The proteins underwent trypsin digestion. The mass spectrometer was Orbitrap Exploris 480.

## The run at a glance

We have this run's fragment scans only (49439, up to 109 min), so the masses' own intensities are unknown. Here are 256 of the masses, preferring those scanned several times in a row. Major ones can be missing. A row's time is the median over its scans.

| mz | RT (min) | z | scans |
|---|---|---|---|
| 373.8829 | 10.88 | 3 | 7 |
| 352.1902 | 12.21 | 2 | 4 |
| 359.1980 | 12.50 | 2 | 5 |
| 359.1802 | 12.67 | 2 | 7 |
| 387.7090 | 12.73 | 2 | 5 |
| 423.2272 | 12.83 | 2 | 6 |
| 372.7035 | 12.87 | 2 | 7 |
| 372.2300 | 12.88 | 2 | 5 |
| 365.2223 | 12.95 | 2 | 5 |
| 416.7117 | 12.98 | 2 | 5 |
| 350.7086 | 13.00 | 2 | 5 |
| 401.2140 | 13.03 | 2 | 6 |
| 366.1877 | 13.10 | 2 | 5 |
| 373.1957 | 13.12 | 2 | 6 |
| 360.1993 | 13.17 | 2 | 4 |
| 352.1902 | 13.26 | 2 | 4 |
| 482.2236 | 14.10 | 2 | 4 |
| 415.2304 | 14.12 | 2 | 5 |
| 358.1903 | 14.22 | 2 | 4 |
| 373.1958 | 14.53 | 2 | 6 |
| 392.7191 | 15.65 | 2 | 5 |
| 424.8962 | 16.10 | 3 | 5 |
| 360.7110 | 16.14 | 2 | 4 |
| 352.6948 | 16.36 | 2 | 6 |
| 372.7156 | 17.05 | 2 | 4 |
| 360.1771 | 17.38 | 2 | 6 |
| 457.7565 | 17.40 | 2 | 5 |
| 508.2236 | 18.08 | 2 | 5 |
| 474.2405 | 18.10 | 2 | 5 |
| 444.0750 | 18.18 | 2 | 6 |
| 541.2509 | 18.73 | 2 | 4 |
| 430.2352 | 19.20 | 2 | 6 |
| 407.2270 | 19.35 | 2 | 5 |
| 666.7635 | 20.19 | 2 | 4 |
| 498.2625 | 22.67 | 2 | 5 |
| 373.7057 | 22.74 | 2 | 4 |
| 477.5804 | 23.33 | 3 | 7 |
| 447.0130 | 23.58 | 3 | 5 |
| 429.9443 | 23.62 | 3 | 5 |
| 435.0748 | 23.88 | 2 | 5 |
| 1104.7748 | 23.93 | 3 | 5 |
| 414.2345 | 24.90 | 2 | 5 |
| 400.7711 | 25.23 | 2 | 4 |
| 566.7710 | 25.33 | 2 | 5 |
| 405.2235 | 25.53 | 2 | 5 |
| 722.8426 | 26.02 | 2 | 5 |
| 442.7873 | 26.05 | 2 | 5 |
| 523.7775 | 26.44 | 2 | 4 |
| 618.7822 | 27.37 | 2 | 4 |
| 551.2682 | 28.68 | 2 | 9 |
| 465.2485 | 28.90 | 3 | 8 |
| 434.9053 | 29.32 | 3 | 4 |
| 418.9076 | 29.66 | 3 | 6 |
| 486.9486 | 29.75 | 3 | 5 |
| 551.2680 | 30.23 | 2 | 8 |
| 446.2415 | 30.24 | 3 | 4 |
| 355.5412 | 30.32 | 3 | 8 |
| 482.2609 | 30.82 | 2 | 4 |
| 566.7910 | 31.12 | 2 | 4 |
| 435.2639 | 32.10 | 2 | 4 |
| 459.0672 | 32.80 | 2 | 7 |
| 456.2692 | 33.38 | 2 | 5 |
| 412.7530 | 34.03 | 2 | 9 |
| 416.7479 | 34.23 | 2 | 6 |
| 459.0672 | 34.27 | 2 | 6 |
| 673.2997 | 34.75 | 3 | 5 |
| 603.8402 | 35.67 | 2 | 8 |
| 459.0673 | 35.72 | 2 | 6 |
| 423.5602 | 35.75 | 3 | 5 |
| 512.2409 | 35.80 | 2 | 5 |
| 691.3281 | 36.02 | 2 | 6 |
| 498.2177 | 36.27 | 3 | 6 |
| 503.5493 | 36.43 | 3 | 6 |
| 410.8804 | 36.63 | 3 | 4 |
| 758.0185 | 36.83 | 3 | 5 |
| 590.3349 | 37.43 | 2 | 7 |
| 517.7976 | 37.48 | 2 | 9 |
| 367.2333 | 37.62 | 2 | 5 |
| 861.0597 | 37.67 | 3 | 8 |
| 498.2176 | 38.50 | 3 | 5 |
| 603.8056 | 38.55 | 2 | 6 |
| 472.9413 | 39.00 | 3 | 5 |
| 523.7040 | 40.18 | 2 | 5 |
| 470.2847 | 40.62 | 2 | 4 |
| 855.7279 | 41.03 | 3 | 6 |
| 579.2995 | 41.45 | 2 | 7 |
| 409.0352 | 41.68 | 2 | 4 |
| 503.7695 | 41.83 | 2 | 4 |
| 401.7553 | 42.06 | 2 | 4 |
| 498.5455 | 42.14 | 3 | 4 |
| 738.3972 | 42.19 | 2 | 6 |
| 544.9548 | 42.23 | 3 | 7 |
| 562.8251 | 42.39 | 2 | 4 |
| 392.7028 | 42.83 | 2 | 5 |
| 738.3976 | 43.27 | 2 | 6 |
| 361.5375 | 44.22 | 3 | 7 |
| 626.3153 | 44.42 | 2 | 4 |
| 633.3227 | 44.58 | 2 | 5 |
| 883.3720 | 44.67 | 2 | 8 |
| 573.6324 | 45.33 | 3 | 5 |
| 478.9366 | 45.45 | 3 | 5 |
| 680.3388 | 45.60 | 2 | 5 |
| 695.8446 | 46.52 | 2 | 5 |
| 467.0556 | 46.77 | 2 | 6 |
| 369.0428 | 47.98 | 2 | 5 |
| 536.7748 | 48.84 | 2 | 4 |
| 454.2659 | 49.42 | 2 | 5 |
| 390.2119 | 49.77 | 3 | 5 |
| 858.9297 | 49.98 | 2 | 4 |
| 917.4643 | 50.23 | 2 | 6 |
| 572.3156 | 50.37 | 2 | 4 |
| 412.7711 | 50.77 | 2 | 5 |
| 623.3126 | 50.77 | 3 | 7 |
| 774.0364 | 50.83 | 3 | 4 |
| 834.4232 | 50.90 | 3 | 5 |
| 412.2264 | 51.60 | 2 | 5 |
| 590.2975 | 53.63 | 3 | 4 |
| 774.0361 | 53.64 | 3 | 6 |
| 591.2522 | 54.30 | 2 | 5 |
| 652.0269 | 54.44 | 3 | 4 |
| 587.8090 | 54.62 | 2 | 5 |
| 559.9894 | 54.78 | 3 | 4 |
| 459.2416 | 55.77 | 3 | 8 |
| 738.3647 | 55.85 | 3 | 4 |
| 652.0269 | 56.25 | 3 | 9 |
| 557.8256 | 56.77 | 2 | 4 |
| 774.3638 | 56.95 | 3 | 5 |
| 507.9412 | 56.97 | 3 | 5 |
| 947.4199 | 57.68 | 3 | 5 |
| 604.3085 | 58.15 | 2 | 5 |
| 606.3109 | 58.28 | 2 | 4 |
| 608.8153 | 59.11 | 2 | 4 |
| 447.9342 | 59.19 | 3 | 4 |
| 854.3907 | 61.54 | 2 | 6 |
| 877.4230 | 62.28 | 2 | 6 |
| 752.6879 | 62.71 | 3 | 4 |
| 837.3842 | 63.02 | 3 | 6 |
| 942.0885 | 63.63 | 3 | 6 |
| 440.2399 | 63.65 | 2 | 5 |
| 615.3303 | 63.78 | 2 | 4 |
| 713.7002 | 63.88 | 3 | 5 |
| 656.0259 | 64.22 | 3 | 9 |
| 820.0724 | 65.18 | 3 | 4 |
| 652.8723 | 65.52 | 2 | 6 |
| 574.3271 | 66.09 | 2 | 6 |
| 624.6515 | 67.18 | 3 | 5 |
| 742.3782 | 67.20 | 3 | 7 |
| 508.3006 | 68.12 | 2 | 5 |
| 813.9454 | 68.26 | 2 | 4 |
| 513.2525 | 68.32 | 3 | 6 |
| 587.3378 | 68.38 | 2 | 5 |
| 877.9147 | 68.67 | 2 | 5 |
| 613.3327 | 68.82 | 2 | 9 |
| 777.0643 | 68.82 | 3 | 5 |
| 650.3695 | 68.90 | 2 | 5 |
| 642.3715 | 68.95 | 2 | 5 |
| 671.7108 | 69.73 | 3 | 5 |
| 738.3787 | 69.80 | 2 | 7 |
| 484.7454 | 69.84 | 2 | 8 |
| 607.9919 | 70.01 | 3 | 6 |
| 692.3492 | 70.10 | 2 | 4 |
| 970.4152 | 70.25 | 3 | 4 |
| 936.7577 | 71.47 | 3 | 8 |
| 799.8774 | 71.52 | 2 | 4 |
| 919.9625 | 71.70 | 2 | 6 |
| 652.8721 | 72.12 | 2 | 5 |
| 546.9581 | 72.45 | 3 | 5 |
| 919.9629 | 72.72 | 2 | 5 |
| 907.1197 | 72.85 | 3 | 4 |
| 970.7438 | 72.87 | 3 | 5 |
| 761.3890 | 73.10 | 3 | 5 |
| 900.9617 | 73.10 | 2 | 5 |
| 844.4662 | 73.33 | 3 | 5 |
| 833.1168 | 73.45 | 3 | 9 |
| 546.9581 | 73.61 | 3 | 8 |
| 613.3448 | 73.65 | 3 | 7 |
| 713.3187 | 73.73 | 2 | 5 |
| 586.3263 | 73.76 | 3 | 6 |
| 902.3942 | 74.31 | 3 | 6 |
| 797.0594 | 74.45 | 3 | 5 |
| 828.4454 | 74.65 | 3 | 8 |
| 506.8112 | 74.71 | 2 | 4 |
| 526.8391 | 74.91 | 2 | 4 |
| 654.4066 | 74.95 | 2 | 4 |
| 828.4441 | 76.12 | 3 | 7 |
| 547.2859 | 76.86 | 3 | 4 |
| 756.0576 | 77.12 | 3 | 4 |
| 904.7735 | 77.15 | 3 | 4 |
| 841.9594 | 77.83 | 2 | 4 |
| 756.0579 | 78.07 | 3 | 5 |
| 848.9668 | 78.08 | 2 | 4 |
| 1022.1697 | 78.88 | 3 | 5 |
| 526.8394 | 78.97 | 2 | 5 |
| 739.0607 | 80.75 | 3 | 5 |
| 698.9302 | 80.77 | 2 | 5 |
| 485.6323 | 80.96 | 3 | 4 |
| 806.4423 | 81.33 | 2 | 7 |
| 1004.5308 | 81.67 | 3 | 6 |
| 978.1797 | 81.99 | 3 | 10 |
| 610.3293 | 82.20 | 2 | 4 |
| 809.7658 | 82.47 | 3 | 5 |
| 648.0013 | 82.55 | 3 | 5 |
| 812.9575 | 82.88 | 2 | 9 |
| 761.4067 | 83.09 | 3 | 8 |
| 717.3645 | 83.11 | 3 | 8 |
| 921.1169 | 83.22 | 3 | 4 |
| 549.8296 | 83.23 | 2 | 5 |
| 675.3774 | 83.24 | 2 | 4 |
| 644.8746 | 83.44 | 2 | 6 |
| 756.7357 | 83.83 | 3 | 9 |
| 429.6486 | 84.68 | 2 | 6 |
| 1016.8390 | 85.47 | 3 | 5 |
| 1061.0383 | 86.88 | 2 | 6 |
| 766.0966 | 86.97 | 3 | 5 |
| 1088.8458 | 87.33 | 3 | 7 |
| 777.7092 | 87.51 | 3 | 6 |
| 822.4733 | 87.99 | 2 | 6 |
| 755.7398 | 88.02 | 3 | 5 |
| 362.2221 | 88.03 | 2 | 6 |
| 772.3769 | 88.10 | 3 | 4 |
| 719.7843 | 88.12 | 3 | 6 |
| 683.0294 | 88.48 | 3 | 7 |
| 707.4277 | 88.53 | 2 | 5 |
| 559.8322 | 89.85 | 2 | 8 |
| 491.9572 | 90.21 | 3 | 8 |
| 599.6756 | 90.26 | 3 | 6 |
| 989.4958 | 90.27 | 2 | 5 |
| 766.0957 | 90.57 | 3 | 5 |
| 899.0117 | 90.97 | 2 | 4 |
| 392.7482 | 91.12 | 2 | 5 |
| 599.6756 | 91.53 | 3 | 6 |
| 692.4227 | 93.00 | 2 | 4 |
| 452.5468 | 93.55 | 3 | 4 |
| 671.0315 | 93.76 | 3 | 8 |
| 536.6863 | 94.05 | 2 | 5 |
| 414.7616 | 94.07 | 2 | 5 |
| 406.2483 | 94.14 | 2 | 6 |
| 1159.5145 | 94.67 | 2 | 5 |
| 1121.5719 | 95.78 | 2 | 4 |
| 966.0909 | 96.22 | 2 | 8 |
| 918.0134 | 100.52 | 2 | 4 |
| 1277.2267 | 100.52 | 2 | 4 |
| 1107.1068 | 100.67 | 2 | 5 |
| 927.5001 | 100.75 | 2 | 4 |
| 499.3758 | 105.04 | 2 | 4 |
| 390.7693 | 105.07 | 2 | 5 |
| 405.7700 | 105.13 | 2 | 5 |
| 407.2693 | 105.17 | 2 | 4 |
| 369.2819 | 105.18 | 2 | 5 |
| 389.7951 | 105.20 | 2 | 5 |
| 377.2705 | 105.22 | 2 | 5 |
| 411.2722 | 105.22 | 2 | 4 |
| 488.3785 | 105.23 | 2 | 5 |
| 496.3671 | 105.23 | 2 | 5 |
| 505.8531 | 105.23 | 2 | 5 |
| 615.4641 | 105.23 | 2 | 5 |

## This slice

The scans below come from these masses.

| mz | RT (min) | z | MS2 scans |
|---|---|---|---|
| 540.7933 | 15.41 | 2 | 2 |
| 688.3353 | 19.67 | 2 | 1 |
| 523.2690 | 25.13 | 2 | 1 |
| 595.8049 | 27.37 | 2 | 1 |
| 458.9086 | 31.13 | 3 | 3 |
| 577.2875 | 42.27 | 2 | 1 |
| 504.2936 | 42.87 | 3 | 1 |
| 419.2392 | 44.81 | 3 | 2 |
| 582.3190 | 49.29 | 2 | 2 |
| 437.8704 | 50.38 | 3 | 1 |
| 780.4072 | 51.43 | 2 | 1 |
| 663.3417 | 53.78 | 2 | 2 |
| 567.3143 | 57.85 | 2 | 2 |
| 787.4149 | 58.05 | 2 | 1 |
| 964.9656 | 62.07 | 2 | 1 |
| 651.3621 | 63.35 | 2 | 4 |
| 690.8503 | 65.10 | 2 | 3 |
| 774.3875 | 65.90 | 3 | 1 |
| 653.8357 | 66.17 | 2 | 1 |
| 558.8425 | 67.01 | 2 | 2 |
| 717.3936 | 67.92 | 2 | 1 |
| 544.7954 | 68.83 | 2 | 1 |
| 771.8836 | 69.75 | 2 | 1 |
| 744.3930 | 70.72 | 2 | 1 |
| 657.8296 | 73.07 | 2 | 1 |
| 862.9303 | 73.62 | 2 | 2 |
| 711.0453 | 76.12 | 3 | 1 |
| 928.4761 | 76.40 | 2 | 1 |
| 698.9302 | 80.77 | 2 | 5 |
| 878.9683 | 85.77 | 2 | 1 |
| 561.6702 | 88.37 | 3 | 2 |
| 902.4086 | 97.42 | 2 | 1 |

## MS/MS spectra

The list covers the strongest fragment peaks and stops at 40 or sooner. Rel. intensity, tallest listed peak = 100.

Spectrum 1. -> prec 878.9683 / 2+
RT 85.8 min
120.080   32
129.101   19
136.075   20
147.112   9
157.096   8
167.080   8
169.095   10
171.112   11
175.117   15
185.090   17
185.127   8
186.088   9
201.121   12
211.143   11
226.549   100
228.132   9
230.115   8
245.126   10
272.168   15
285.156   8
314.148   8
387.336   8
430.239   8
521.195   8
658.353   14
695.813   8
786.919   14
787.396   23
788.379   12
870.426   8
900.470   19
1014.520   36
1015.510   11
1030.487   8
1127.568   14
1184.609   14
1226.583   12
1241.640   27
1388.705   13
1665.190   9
Ion assignments: [(175.117, "y1 +R"), (272.168, "y2 +P"), (430.239, "y4 +SA"), (658.353, "y6 +DI"), (787.396, "y7 +E"), (900.470, "y8 +L"), (1014.520, "y9 +N"), (1184.609, "y11 +GI"), (1241.640, "y12 +G"), (1388.705, "y13 +F"), (786.919, "y15^2 +PS"), (185.127, "b2 +LA"), (228.132, "int(GGI)"), (285.156, "int(GIN)"), (120.080, "imm F")]
Peptide call: LAPSFGGINLEDISAPR (50%) / IAPSFGGINLEDISAPR (50%)
Mass alone cannot separate the I and L versions.

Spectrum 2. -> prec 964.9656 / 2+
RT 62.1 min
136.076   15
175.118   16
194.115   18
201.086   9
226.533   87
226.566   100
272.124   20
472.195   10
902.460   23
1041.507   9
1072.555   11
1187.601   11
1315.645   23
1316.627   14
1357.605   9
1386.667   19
Ion assignments: [(175.118, "y1 +R"), (902.460, "y8"), (1072.555, "y10 +AV"), (1187.601, "y11 +D"), (1315.645, "y13 +GA"), (1386.667, "y14 +A"), (272.124, "b3 +AAE"), (472.195, "b5 +AE")]
Peptide call: AAEAEAAGADAVGAEDLIER (90%)

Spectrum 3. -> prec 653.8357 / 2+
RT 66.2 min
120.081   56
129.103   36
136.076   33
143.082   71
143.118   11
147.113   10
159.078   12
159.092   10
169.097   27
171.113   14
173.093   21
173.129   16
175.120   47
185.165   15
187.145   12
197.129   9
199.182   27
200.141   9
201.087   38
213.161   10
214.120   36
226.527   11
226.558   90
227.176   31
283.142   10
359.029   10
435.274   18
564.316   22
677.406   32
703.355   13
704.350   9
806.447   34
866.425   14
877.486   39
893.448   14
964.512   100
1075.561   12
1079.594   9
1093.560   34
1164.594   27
Ion assignments: [(175.120, "y1 +R"), (435.274, "y3 +LF"), (564.316, "y4 +E"), (677.406, "y5 +L"), (806.447, "y6 +E"), (877.486, "y7 +A"), (964.512, "y8 +S"), (1093.560, "y9 +E"), (1164.594, "y10 +A"), (143.082, "b2 +AA"), (214.120, "b3 +A"), (1075.561, "y9-H2O"), (159.078, "int(SA)"), (173.093, "int(AE-CO)"), (201.087, "int(AE)"), (120.081, "imm F")]
Peptide call: AAAESAELELFR (99%)

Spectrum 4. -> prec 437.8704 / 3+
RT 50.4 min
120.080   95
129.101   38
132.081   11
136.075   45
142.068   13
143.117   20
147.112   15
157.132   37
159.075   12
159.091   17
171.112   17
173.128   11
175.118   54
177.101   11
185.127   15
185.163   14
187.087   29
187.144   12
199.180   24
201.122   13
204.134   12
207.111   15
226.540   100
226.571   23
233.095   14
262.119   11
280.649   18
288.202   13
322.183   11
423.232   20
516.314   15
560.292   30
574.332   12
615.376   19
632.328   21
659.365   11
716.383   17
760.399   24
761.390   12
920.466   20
Ion assignments: [(175.118, "y1 +R"), (322.183, "y2 +F"), (423.232, "y3 +T"), (560.292, "y4 +H"), (280.649, "y4^2"), (659.365, "y5 +V"), (716.383, "y6 +G"), (920.466, "y8 +GF"), (262.119, "int(GFG)"), (120.080, "imm F")]
Peptide call: MMEGFGVHTFR (99%)

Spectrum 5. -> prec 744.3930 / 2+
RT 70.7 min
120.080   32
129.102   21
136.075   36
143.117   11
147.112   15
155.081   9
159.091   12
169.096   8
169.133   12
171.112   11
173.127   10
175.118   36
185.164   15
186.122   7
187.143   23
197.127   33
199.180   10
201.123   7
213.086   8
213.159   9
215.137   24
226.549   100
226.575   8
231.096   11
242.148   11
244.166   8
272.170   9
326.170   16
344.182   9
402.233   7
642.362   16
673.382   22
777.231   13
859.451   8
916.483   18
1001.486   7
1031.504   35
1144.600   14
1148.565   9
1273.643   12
Ion assignments: [(147.112, "y1 +K"), (244.166, "y2 +P"), (402.233, "y4 +TG"), (673.382, "y7 +GTL"), (859.451, "y8 +W"), (916.483, "y9 +G"), (1031.504, "y10 +D"), (1144.600, "y11 +I"), (1273.643, "y12 +E"), (215.137, "b2 +IT"), (344.182, "b3 +E"), (129.102, "y1-H2O"), (197.127, "b2-H2O"), (326.170, "b3-H2O"), (187.143, "a2"), (159.091, "imm W")]
Peptide call: ITEIDGWGTLTGPK (99%)

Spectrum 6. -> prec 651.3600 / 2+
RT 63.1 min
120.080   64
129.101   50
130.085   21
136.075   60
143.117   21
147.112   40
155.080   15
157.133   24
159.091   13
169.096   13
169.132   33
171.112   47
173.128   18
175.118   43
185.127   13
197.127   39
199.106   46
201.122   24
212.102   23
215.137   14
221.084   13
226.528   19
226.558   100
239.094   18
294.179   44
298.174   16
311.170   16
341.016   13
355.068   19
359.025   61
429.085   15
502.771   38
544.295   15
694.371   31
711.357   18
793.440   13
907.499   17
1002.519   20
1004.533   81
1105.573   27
Ion assignments: [(147.112, "y1 +K"), (294.179, "y2 +F"), (694.371, "y6"), (793.440, "y7 +V"), (1004.533, "y9 +PN"), (502.771, "y9^2"), (1105.573, "y10 +T"), (197.127, "b2 +VP"), (298.174, "b3 +T"), (129.101, "y1-H2O"), (130.085, "y1-NH3"), (169.132, "a2"), (311.170, "int(PNV)"), (120.080, "imm F")]
Peptide call: VPTPNVSVVDFK (99%)

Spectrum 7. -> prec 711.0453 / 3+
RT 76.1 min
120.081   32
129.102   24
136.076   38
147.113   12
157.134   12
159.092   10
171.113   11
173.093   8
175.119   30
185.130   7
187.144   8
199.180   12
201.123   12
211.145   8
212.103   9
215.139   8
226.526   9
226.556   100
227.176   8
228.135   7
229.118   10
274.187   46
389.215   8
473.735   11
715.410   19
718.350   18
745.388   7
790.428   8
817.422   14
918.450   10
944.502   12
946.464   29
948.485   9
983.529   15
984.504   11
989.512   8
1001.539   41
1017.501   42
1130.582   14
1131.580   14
Ion assignments: [(175.119, "y1 +R"), (274.187, "y2 +V"), (389.215, "y3 +D"), (715.410, "y6 +NLV"), (1001.539, "y9 +GTQ"), (718.350, "b6"), (817.422, "b7 +V"), (946.464, "b8 +E"), (473.735, "b8^2"), (1017.501, "b9 +A"), (1130.582, "b10 +I"), (983.529, "y9-H2O"), (984.504, "y9-NH3"), (989.512, "a9"), (157.134, "int(AI-CO)"), (171.113, "int(IG)"), (185.130, "int(AI)"), (201.123, "int(EV-CO)"), (228.135, "int(NL)"), (229.118, "int(EV)"), (120.081, "imm F"), (1131.580, "b10+i")]
Peptide call: AFRDEVVEAIGTQNLVDVR (99%)

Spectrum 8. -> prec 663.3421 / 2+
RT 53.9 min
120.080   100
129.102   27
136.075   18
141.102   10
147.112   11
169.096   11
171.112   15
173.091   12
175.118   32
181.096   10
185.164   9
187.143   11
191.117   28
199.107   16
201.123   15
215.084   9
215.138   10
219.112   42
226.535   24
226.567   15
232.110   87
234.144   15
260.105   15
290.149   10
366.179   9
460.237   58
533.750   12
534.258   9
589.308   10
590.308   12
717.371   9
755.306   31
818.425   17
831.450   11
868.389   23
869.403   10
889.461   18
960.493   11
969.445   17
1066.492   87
Ion assignments: [(147.112, "y1 +K"), (234.144, "y2 +S"), (460.237, "y4 +PE"), (717.371, "y7 +TGV"), (818.425, "y8 +T"), (889.461, "y9 +A"), (960.493, "y10 +A"), (219.112, "b2 +FA"), (366.179, "b3 +F"), (129.102, "y1-H2O"), (191.117, "a2"), (290.149, "int(AFA)"), (120.080, "imm F")]
Peptide call: FAFAATTGVPESK (99%)

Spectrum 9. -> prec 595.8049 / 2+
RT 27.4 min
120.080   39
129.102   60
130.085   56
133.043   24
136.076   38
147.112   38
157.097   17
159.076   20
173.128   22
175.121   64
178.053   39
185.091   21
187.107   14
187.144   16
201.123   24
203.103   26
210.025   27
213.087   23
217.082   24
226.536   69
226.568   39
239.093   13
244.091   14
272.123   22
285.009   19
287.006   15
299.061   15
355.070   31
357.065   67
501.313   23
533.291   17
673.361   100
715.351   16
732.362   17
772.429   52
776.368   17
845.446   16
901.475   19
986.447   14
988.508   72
Ion assignments: [(175.121, "y1 +R"), (501.313, "y5"), (673.361, "y7 +GD"), (772.429, "y8 +V"), (901.475, "y9 +E"), (988.508, "y10 +S"), (203.103, "b2 +TT"), (185.091, "b2-H2O"), (272.123, "b3-H2O"), (244.091, "int(GDA)")]
Peptide call: TTSEVGDAIAAR (99%)

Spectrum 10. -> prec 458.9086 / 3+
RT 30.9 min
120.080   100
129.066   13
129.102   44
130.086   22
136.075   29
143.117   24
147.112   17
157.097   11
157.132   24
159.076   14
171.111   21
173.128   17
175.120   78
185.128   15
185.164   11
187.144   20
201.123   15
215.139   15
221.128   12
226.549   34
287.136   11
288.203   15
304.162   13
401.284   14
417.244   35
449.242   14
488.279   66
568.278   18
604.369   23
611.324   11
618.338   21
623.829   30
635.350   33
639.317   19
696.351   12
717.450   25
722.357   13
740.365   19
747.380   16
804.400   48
Ion assignments: [(175.120, "y1 +R"), (304.162, "y2 +E"), (417.244, "y3 +I"), (488.279, "y4 +A"), (635.350, "y5 +F"), (623.829, "y11^2"), (129.066, "b2 +GA"), (568.278, "b6"), (639.317, "b7 +A"), (740.365, "b8 +T"), (287.136, "y2-NH3"), (722.357, "b8-H2O"), (611.324, "a7"), (157.132, "int(AI-CO)"), (185.128, "int(AI)"), (120.080, "imm F")]
Peptide call: GAGRPEATFAIER (98%)

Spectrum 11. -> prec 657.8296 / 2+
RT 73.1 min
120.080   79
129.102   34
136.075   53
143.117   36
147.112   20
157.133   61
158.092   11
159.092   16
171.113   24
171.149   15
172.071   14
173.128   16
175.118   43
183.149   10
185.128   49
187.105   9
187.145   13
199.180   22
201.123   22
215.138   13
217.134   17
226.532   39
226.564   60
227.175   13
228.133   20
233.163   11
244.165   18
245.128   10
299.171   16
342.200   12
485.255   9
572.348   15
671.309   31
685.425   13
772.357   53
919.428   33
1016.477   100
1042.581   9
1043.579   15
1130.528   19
Ion assignments: [(175.118, "y1 +R"), (485.255, "y3 +FY"), (671.309, "y5 +GE"), (772.357, "y6 +T"), (919.428, "y7 +F"), (1016.477, "y8 +P"), (1130.528, "y9 +N"), (185.128, "b2 +AL"), (299.171, "b3 +N"), (158.092, "y1-NH3"), (157.133, "a2"), (217.134, "int(PF-CO)"), (228.133, "int(LN)"), (245.128, "int(PF)"), (120.080, "imm F"), (136.075, "imm Y")]
Peptide call: ALNPFTGEFYR (99%)

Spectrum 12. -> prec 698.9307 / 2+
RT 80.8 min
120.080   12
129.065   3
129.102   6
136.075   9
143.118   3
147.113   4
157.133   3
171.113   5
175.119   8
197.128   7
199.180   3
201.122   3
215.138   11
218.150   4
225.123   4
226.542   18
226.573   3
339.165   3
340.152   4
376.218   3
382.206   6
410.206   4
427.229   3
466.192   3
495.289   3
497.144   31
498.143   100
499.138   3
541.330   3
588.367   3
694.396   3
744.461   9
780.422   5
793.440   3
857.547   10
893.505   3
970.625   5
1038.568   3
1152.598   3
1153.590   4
Ion assignments: [(147.113, "y1 +K"), (218.150, "y2 +A"), (588.367, "y6"), (744.461, "y8 +GV"), (857.547, "y9 +L"), (970.625, "y10 +I"), (171.113, "b2 +IG"), (427.229, "b5 +ANA"), (129.102, "y1-H2O"), (201.122, "y2-NH3"), (339.165, "b4-NH3"), (410.206, "b5-NH3"), (143.118, "a2")]
Peptide call: IGANAILGVSLAVAK (85%) / LGANAILGVSLAVAK (15%)
Mass alone cannot separate the I and L versions.

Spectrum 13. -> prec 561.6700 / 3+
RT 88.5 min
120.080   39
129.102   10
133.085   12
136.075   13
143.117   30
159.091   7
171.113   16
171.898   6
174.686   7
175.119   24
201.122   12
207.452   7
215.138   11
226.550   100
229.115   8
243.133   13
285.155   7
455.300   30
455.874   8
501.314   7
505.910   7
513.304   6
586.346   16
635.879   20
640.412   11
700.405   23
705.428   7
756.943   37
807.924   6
Ion assignments: [(175.119, "y1 +R"), (640.412, "y6"), (455.300, "y8^2 +LR"), (586.346, "y10^2 +FD"), (635.879, "y11^2 +V"), (700.405, "y12^2 +E"), (756.943, "y13^2 +L"), (171.113, "b2 +AV"), (143.117, "a2"), (201.122, "int(EV-CO)"), (215.138, "int(LE-CO)"), (229.115, "int(EV)"), (243.133, "int(LE)"), (120.080, "imm F")]
Peptide call: AVLEVFDLRPAAIIR (50%) / AVLEVFDLRPAAILR (50%)
Mass alone cannot separate the I and L versions.

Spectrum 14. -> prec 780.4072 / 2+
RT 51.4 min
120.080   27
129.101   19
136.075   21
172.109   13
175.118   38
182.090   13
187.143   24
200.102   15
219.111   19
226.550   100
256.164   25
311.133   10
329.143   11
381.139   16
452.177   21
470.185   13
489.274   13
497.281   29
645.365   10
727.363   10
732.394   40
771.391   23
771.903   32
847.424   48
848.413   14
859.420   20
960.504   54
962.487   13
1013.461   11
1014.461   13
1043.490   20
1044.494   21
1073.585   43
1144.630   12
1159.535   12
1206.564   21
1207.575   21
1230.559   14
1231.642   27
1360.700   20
Ion assignments: [(175.118, "y1 +R"), (489.274, "y4 +VTN"), (645.365, "y6 +GV"), (732.394, "y7 +S"), (847.424, "y8 +D"), (960.504, "y9 +L"), (1073.585, "y10 +L"), (1144.630, "y11 +A"), (1231.642, "y12 +S"), (1360.700, "y13 +E"), (200.102, "b2 +QA"), (329.143, "b3 +E"), (182.090, "b2-H2O"), (311.133, "b3-H2O"), (470.185, "b5-NH3"), (172.109, "a2"), (771.391, "prec-H2O^2"), (256.164, "int(GVV)")]
Peptide call: QAESALLDSGVVTNR (99%)

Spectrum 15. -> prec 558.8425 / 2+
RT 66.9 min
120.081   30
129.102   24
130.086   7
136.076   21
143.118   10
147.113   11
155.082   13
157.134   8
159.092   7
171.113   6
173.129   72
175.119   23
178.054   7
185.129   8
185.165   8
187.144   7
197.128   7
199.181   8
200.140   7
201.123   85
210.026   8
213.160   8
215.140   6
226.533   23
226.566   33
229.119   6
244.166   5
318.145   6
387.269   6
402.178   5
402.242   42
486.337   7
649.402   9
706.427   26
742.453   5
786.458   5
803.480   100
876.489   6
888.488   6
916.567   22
Ion assignments: [(175.119, "y1 +R"), (387.269, "y3 +LV"), (486.337, "y4 +V"), (649.402, "y5 +Y"), (706.427, "y6 +G"), (803.480, "y7 +P"), (402.242, "y7^2"), (916.567, "y8 +L"), (201.123, "b2 +TV"), (786.458, "y7-NH3"), (173.129, "a2"), (155.082, "int(PG)"), (185.165, "int(VL-CO)"), (213.160, "int(VL)"), (318.145, "int(PGY)"), (136.076, "imm Y")]
Peptide call: TVLPGYVLVR (99%)

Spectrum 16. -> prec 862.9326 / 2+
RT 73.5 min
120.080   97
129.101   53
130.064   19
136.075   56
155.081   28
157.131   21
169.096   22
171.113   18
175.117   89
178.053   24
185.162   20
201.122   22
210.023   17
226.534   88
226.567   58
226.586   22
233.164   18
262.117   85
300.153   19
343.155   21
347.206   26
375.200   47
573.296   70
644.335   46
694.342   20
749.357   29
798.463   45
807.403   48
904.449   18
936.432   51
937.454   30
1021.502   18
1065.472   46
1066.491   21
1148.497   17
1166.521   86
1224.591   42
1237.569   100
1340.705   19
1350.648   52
Ion assignments: [(175.117, "y1 +R"), (573.296, "y5"), (644.335, "y6 +A"), (807.403, "y7 +Y"), (936.432, "y8 +E"), (1065.472, "y9 +E"), (1166.521, "y10 +T"), (1237.569, "y11 +A"), (1350.648, "y12 +L"), (262.117, "b3 +GGF"), (375.200, "b4 +I"), (1148.497, "y10-H2O"), (347.206, "a4"), (169.096, "int(AP)"), (120.080, "imm F"), (136.075, "imm Y")]
Peptide call: GGFILATEEYAPSVDR (99%)

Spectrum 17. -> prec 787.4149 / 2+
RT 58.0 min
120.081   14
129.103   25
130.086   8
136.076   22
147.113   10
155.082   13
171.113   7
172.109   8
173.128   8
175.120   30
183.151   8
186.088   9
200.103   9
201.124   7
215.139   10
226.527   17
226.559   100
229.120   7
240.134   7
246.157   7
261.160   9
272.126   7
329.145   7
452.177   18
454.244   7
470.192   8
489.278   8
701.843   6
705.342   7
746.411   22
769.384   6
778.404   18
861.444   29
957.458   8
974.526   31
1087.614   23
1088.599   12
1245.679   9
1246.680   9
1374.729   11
Ion assignments: no assignments
Peptide call: unassigned

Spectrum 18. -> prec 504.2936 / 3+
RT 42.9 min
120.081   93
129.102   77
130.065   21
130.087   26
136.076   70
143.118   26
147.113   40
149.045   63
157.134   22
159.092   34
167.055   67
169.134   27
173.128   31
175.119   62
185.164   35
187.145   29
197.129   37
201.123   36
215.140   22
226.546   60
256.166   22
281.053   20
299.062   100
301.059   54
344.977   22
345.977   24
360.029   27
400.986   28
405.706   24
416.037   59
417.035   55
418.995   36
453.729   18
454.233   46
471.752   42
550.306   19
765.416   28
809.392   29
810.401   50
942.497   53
Ion assignments: [(175.119, "y1 +R"), (942.497, "y9"), (471.752, "y9^2"), (215.140, "b2 +IT"), (197.129, "b2-H2O"), (187.145, "a2")]
Peptide call: ITVVGVPDKVGEAAR (60%)

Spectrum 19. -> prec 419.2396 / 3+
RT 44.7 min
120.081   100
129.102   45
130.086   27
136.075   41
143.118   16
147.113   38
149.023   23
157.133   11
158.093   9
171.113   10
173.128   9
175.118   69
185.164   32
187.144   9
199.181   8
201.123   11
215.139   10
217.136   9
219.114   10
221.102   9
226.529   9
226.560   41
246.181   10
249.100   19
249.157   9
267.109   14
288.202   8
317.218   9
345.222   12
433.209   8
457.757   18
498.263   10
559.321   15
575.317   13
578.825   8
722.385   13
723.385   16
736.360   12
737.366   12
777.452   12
Ion assignments: [(147.113, "y1 +K"), (246.181, "y2 +V"), (317.218, "y3 +A"), (777.452, "y7"), (457.757, "y8^2 +H"), (578.825, "y10^2 +IE"), (129.102, "y1-H2O"), (130.086, "y1-NH3"), (185.164, "a2"), (433.209, "int(DFVA)"), (120.081, "imm F")]
Peptide call: VIEHVDFVAVK (99%)

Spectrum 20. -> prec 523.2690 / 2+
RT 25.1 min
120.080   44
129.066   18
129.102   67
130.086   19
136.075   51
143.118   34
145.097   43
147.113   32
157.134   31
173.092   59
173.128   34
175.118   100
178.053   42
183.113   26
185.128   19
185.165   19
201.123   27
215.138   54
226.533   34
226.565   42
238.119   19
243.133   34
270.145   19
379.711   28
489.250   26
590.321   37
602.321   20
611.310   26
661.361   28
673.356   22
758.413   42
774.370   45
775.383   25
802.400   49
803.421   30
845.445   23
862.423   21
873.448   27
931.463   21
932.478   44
Ion assignments: [(175.118, "y1 +R"), (489.250, "y5"), (602.321, "y6 +L"), (673.356, "y7 +A"), (802.400, "y8 +E"), (931.463, "y9 +E"), (243.133, "b2 +IE"), (215.138, "a2")]
Peptide call: IEEALGDAAR with an M+1 precursor (80%)

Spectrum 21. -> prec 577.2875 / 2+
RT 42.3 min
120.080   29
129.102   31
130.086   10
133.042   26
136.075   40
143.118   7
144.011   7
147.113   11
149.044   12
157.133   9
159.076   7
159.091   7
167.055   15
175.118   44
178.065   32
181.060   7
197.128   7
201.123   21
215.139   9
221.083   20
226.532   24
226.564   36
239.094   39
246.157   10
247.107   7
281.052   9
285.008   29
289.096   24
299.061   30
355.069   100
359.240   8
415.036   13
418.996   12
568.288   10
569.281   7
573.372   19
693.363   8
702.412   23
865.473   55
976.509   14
Ion assignments: [(175.118, "y1 +R"), (246.157, "y2 +A"), (359.240, "y3 +I"), (573.372, "y5 +TL"), (702.412, "y6 +E"), (865.473, "y7 +Y"), (289.096, "b2 +C[Carbamidomethyl]Q"), (976.509, "y8-NH3"), (133.042, "a1"), (568.288, "prec-H2O^2"), (136.075, "imm Y")]
Peptide call: C[Carbamidomethyl]QYETLIAR (99%)

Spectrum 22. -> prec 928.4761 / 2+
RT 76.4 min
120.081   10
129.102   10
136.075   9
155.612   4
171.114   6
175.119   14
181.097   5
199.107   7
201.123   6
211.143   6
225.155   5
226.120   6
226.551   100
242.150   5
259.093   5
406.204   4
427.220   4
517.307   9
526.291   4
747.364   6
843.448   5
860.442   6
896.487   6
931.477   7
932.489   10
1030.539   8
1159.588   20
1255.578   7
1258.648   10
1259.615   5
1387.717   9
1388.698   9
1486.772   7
Ion assignments: [(175.119, "y1 +R"), (517.307, "y5"), (747.364, "y7 +DD"), (860.442, "y8 +L"), (931.477, "y9 +A"), (1030.539, "y10 +V"), (1159.588, "y11 +E"), (1258.648, "y12 +V"), (1387.717, "y13 +E"), (1486.772, "y14 +V"), (427.220, "int(PTVE)")]
Peptide call: GNPTVEVEVALDDGTIAR (99%)

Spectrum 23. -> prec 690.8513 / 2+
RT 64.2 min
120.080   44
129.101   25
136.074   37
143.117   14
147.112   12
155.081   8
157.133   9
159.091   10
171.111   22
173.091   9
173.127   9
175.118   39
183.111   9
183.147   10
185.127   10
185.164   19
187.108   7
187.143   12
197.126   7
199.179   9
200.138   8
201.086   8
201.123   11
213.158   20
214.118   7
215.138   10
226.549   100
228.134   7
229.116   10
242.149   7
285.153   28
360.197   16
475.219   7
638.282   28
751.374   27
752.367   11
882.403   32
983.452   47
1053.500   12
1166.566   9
Ion assignments: [(175.118, "y1 +R"), (360.197, "y3 +AN"), (475.219, "y4 +D"), (638.282, "y5 +Y"), (882.403, "y7 +MI"), (983.452, "y8 +T"), (171.111, "b2 +LG"), (285.153, "b3 +N"), (143.117, "a2"), (187.143, "int(LT-CO)"), (197.126, "int(LT-H2O)"), (200.138, "int(NL-CO)"), (215.138, "int(LT)"), (228.134, "int(NL)"), (136.074, "imm Y")]
Peptide call: LGNLTMIYDANR (99%)

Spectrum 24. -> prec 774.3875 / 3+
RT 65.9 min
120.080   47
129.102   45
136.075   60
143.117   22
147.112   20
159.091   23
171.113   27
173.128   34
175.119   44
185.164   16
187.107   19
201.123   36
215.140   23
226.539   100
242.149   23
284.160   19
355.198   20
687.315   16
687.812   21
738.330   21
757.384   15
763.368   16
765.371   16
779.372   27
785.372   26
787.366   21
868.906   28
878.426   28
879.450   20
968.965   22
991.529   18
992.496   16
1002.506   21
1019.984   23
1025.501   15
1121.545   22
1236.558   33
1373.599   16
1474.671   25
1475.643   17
Ion assignments: [(175.119, "y1 +R"), (763.368, "y7"), (1121.545, "y10 +QTE"), (1236.558, "y11 +D"), (1373.599, "y12 +H"), (687.315, "y12^2"), (1474.671, "y13 +T"), (787.366, "y14^2 +V"), (868.906, "y15^2 +Y"), (968.965, "y17^2 +TV"), (171.113, "b2 +LG"), (143.117, "a2"), (136.075, "imm Y"), (687.812, "y12^2+i")]
Peptide call: LGITTVYVTHDQTEAMTLGDR (99%)

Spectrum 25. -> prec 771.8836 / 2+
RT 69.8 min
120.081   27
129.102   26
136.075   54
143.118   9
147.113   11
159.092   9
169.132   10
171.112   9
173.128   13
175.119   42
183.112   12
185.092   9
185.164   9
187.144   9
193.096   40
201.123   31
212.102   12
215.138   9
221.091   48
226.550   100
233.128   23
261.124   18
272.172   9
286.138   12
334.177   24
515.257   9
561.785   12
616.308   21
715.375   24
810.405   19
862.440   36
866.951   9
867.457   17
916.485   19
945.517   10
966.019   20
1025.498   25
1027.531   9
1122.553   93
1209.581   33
Ion assignments: no assignments
Peptide call: unknown

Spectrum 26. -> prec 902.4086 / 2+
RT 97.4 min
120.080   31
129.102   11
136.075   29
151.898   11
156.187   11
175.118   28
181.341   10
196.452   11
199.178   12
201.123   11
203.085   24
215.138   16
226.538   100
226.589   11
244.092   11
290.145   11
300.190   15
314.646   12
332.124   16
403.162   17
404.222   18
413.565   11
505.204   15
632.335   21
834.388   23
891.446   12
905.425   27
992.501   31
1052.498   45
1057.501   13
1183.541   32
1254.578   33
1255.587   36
Ion assignments: [(175.118, "y1 +R"), (404.222, "y4 +AAS"), (632.335, "y6 +LD"), (834.388, "y8 +SD"), (905.425, "y9 +A"), (1052.498, "y10 +F"), (1183.541, "y11 +M"), (1254.578, "y12 +A"), (203.085, "b2 +AM"), (332.124, "b3 +E"), (403.162, "b4 +A"), (120.080, "imm F"), (1255.587, "y12+i")]
Peptide call: AMEAFAMFASDLDAASR (99%)

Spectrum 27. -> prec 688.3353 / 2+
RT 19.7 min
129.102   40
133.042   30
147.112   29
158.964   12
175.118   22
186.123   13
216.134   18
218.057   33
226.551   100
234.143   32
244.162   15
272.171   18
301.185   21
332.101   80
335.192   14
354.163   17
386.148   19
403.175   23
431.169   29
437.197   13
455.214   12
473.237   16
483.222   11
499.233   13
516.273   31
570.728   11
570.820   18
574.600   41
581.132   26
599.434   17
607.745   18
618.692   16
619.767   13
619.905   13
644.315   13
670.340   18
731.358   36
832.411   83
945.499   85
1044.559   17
Ion assignments: [(175.118, "y1 +R"), (945.499, "y8"), (1044.559, "y9 +V"), (218.057, "b2 +GC[Carbamidomethyl]"), (332.101, "b3 +N"), (431.169, "b4 +V"), (403.175, "a4"), (133.042, "imm C(cam)")]
Peptide call: GC[Carbamidomethyl]NVTANWRAAR (45%)

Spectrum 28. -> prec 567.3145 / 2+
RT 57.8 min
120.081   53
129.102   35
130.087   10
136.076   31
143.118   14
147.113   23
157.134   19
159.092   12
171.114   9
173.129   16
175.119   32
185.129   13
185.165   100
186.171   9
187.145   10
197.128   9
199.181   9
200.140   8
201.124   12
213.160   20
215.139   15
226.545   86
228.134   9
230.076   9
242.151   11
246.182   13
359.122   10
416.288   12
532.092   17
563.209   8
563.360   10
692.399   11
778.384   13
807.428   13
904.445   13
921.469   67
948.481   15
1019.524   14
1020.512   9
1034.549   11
Ion assignments: [(147.113, "y1 +K"), (246.182, "y2 +V"), (416.288, "y4 +GI"), (563.360, "y5 +F"), (692.399, "y6 +E"), (807.428, "y7 +D"), (921.469, "y8 +N"), (1034.549, "y9 +L"), (213.160, "b2 +VL"), (129.102, "y1-H2O"), (130.087, "y1-NH3"), (904.445, "y8-NH3"), (185.165, "a2"), (143.118, "int(GI-CO)"), (171.114, "int(GI)"), (200.140, "int(LN-CO)"), (228.134, "int(LN)"), (230.076, "int(ND)"), (359.122, "int(NDE)"), (120.081, "imm F"), (186.171, "a2+i")]
Peptide call: VLNDEFGIVK (99%)

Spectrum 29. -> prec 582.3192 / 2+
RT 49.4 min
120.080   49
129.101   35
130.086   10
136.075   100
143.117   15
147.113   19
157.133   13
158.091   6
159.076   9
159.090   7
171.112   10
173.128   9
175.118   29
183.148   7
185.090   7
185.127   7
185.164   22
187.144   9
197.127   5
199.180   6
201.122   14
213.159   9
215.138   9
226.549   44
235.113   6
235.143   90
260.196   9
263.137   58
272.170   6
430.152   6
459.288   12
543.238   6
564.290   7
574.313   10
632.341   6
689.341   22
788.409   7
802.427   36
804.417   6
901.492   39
Ion assignments: [(147.113, "y1 +K"), (260.196, "y2 +I"), (459.288, "y4 +AQ"), (574.313, "y5 +D"), (689.341, "y6 +D"), (802.427, "y7 +I"), (901.492, "y8 +V"), (263.137, "b2 +VY"), (129.101, "y1-H2O"), (130.086, "y1-NH3"), (235.143, "a2"), (185.164, "int(VI-CO)"), (213.159, "int(VI)"), (430.152, "int(DDAQ)"), (136.075, "imm Y")]
Peptide call: VYVIDDAQIK (99%)

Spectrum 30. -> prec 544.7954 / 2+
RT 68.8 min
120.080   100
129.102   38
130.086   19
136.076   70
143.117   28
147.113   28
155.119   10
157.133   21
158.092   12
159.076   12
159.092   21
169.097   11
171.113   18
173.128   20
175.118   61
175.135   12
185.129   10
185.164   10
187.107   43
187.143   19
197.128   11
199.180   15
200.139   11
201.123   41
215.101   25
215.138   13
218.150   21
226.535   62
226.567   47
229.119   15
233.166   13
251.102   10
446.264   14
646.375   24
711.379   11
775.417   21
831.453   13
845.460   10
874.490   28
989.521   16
Ion assignments: [(147.113, "y1 +K"), (218.150, "y2 +A"), (446.264, "y4 +LD"), (646.375, "y6 +SI"), (775.417, "y7 +E"), (874.490, "y8 +V"), (989.521, "y9 +D"), (215.101, "b2 +VD"), (129.102, "y1-H2O"), (130.086, "y1-NH3"), (200.139, "y2-H2O"), (201.123, "y2-NH3"), (187.107, "a2")]
Peptide call: VDVESILDAK (99%)

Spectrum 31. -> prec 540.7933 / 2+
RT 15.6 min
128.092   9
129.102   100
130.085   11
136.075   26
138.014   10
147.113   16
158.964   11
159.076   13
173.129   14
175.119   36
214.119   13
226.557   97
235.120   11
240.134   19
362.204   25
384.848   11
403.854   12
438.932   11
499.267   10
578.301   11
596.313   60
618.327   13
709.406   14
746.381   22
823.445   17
Ion assignments: [(147.113, "y1 +K"), (362.204, "y4 +GTG"), (499.267, "y5 +H"), (596.313, "y6 +P"), (709.406, "y7 +L"), (823.445, "y8 +N"), (159.076, "b2 +GT"), (129.102, "y1-H2O"), (130.085, "y1-NH3"), (578.301, "y6-H2O"), (240.134, "b3-H2O")]
Peptide call: GTVNLPHGTGK (99%)

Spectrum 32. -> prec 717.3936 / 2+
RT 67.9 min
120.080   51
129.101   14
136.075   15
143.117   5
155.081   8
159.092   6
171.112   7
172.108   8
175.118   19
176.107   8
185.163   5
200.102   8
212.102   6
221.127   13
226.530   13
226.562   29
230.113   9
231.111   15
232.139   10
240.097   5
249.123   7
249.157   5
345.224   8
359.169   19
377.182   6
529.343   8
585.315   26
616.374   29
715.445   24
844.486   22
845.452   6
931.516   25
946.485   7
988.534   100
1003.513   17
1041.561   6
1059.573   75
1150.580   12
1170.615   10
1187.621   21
Ion assignments: [(175.118, "y1 +R"), (232.139, "y2 +G"), (345.224, "y3 +L"), (529.343, "y5 +AL"), (616.374, "y6 +S"), (715.445, "y7 +V"), (844.486, "y8 +E"), (931.516, "y9 +S"), (988.534, "y10 +G"), (1059.573, "y11 +A"), (1187.621, "y12 +Q"), (1041.561, "y11-H2O"), (1170.615, "y12-NH3"), (585.315, "y12-H2O^2"), (143.117, "int(LG-CO)"), (171.112, "int(LG)"), (172.108, "int(QA-CO)"), (200.102, "int(QA)"), (120.080, "imm F")]
Peptide call: FVQAGSEVSALLGR (99%)

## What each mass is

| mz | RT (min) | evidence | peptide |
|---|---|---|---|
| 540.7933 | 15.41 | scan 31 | GTVNLPHGTGK |
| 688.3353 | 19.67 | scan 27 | GC[Carbamidomethyl]NVTANWRAAR (only a guess) |
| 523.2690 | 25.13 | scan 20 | IEEALGDAAR with an M+1 precursor (uncertain) |
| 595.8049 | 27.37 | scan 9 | TTSEVGDAIAAR |
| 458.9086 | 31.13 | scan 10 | GAGRPEATFAIER |
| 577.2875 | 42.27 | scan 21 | C[Carbamidomethyl]QYETLIAR |
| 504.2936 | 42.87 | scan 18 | ITVVGVPDKVGEAAR (uncertain) |
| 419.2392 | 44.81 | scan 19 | VIEHVDFVAVK |
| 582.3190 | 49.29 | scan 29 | VYVIDDAQIK |
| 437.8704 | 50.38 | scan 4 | MMEGFGVHTFR |
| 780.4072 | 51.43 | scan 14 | QAESALLDSGVVTNR |
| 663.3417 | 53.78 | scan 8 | FAFAATTGVPESK |
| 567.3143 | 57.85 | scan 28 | VLNDEFGIVK |
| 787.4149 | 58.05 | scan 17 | unknown |
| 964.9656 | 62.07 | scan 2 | AAEAEAAGADAVGAEDLIER |
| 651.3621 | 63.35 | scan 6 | VPTPNVSVVDFK |
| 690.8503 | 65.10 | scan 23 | LGNLTMIYDANR |
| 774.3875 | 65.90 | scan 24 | LGITTVYVTHDQTEAMTLGDR |
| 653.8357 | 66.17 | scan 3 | AAAESAELELFR |
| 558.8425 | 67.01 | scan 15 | TVLPGYVLVR |
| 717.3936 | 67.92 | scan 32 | FVQAGSEVSALLGR |
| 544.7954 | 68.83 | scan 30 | VDVESILDAK |
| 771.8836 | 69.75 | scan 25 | unknown |
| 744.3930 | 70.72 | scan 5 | ITEIDGWGTLTGPK |
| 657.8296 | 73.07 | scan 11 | ALNPFTGEFYR |
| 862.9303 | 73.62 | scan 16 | GGFILATEEYAPSVDR |
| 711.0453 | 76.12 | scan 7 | AFRDEVVEAIGTQNLVDVR |
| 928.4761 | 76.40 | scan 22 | GNPTVEVEVALDDGTIAR |
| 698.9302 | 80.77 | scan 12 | IGANAILGVSLAVAK |
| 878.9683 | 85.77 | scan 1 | LAPSFGGINLEDISAPR (I or L uncertain) |
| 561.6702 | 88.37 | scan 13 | AVLEVFDLRPAAIIR (I or L uncertain) |
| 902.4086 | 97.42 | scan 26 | AMEAFAMFASDLDAASR |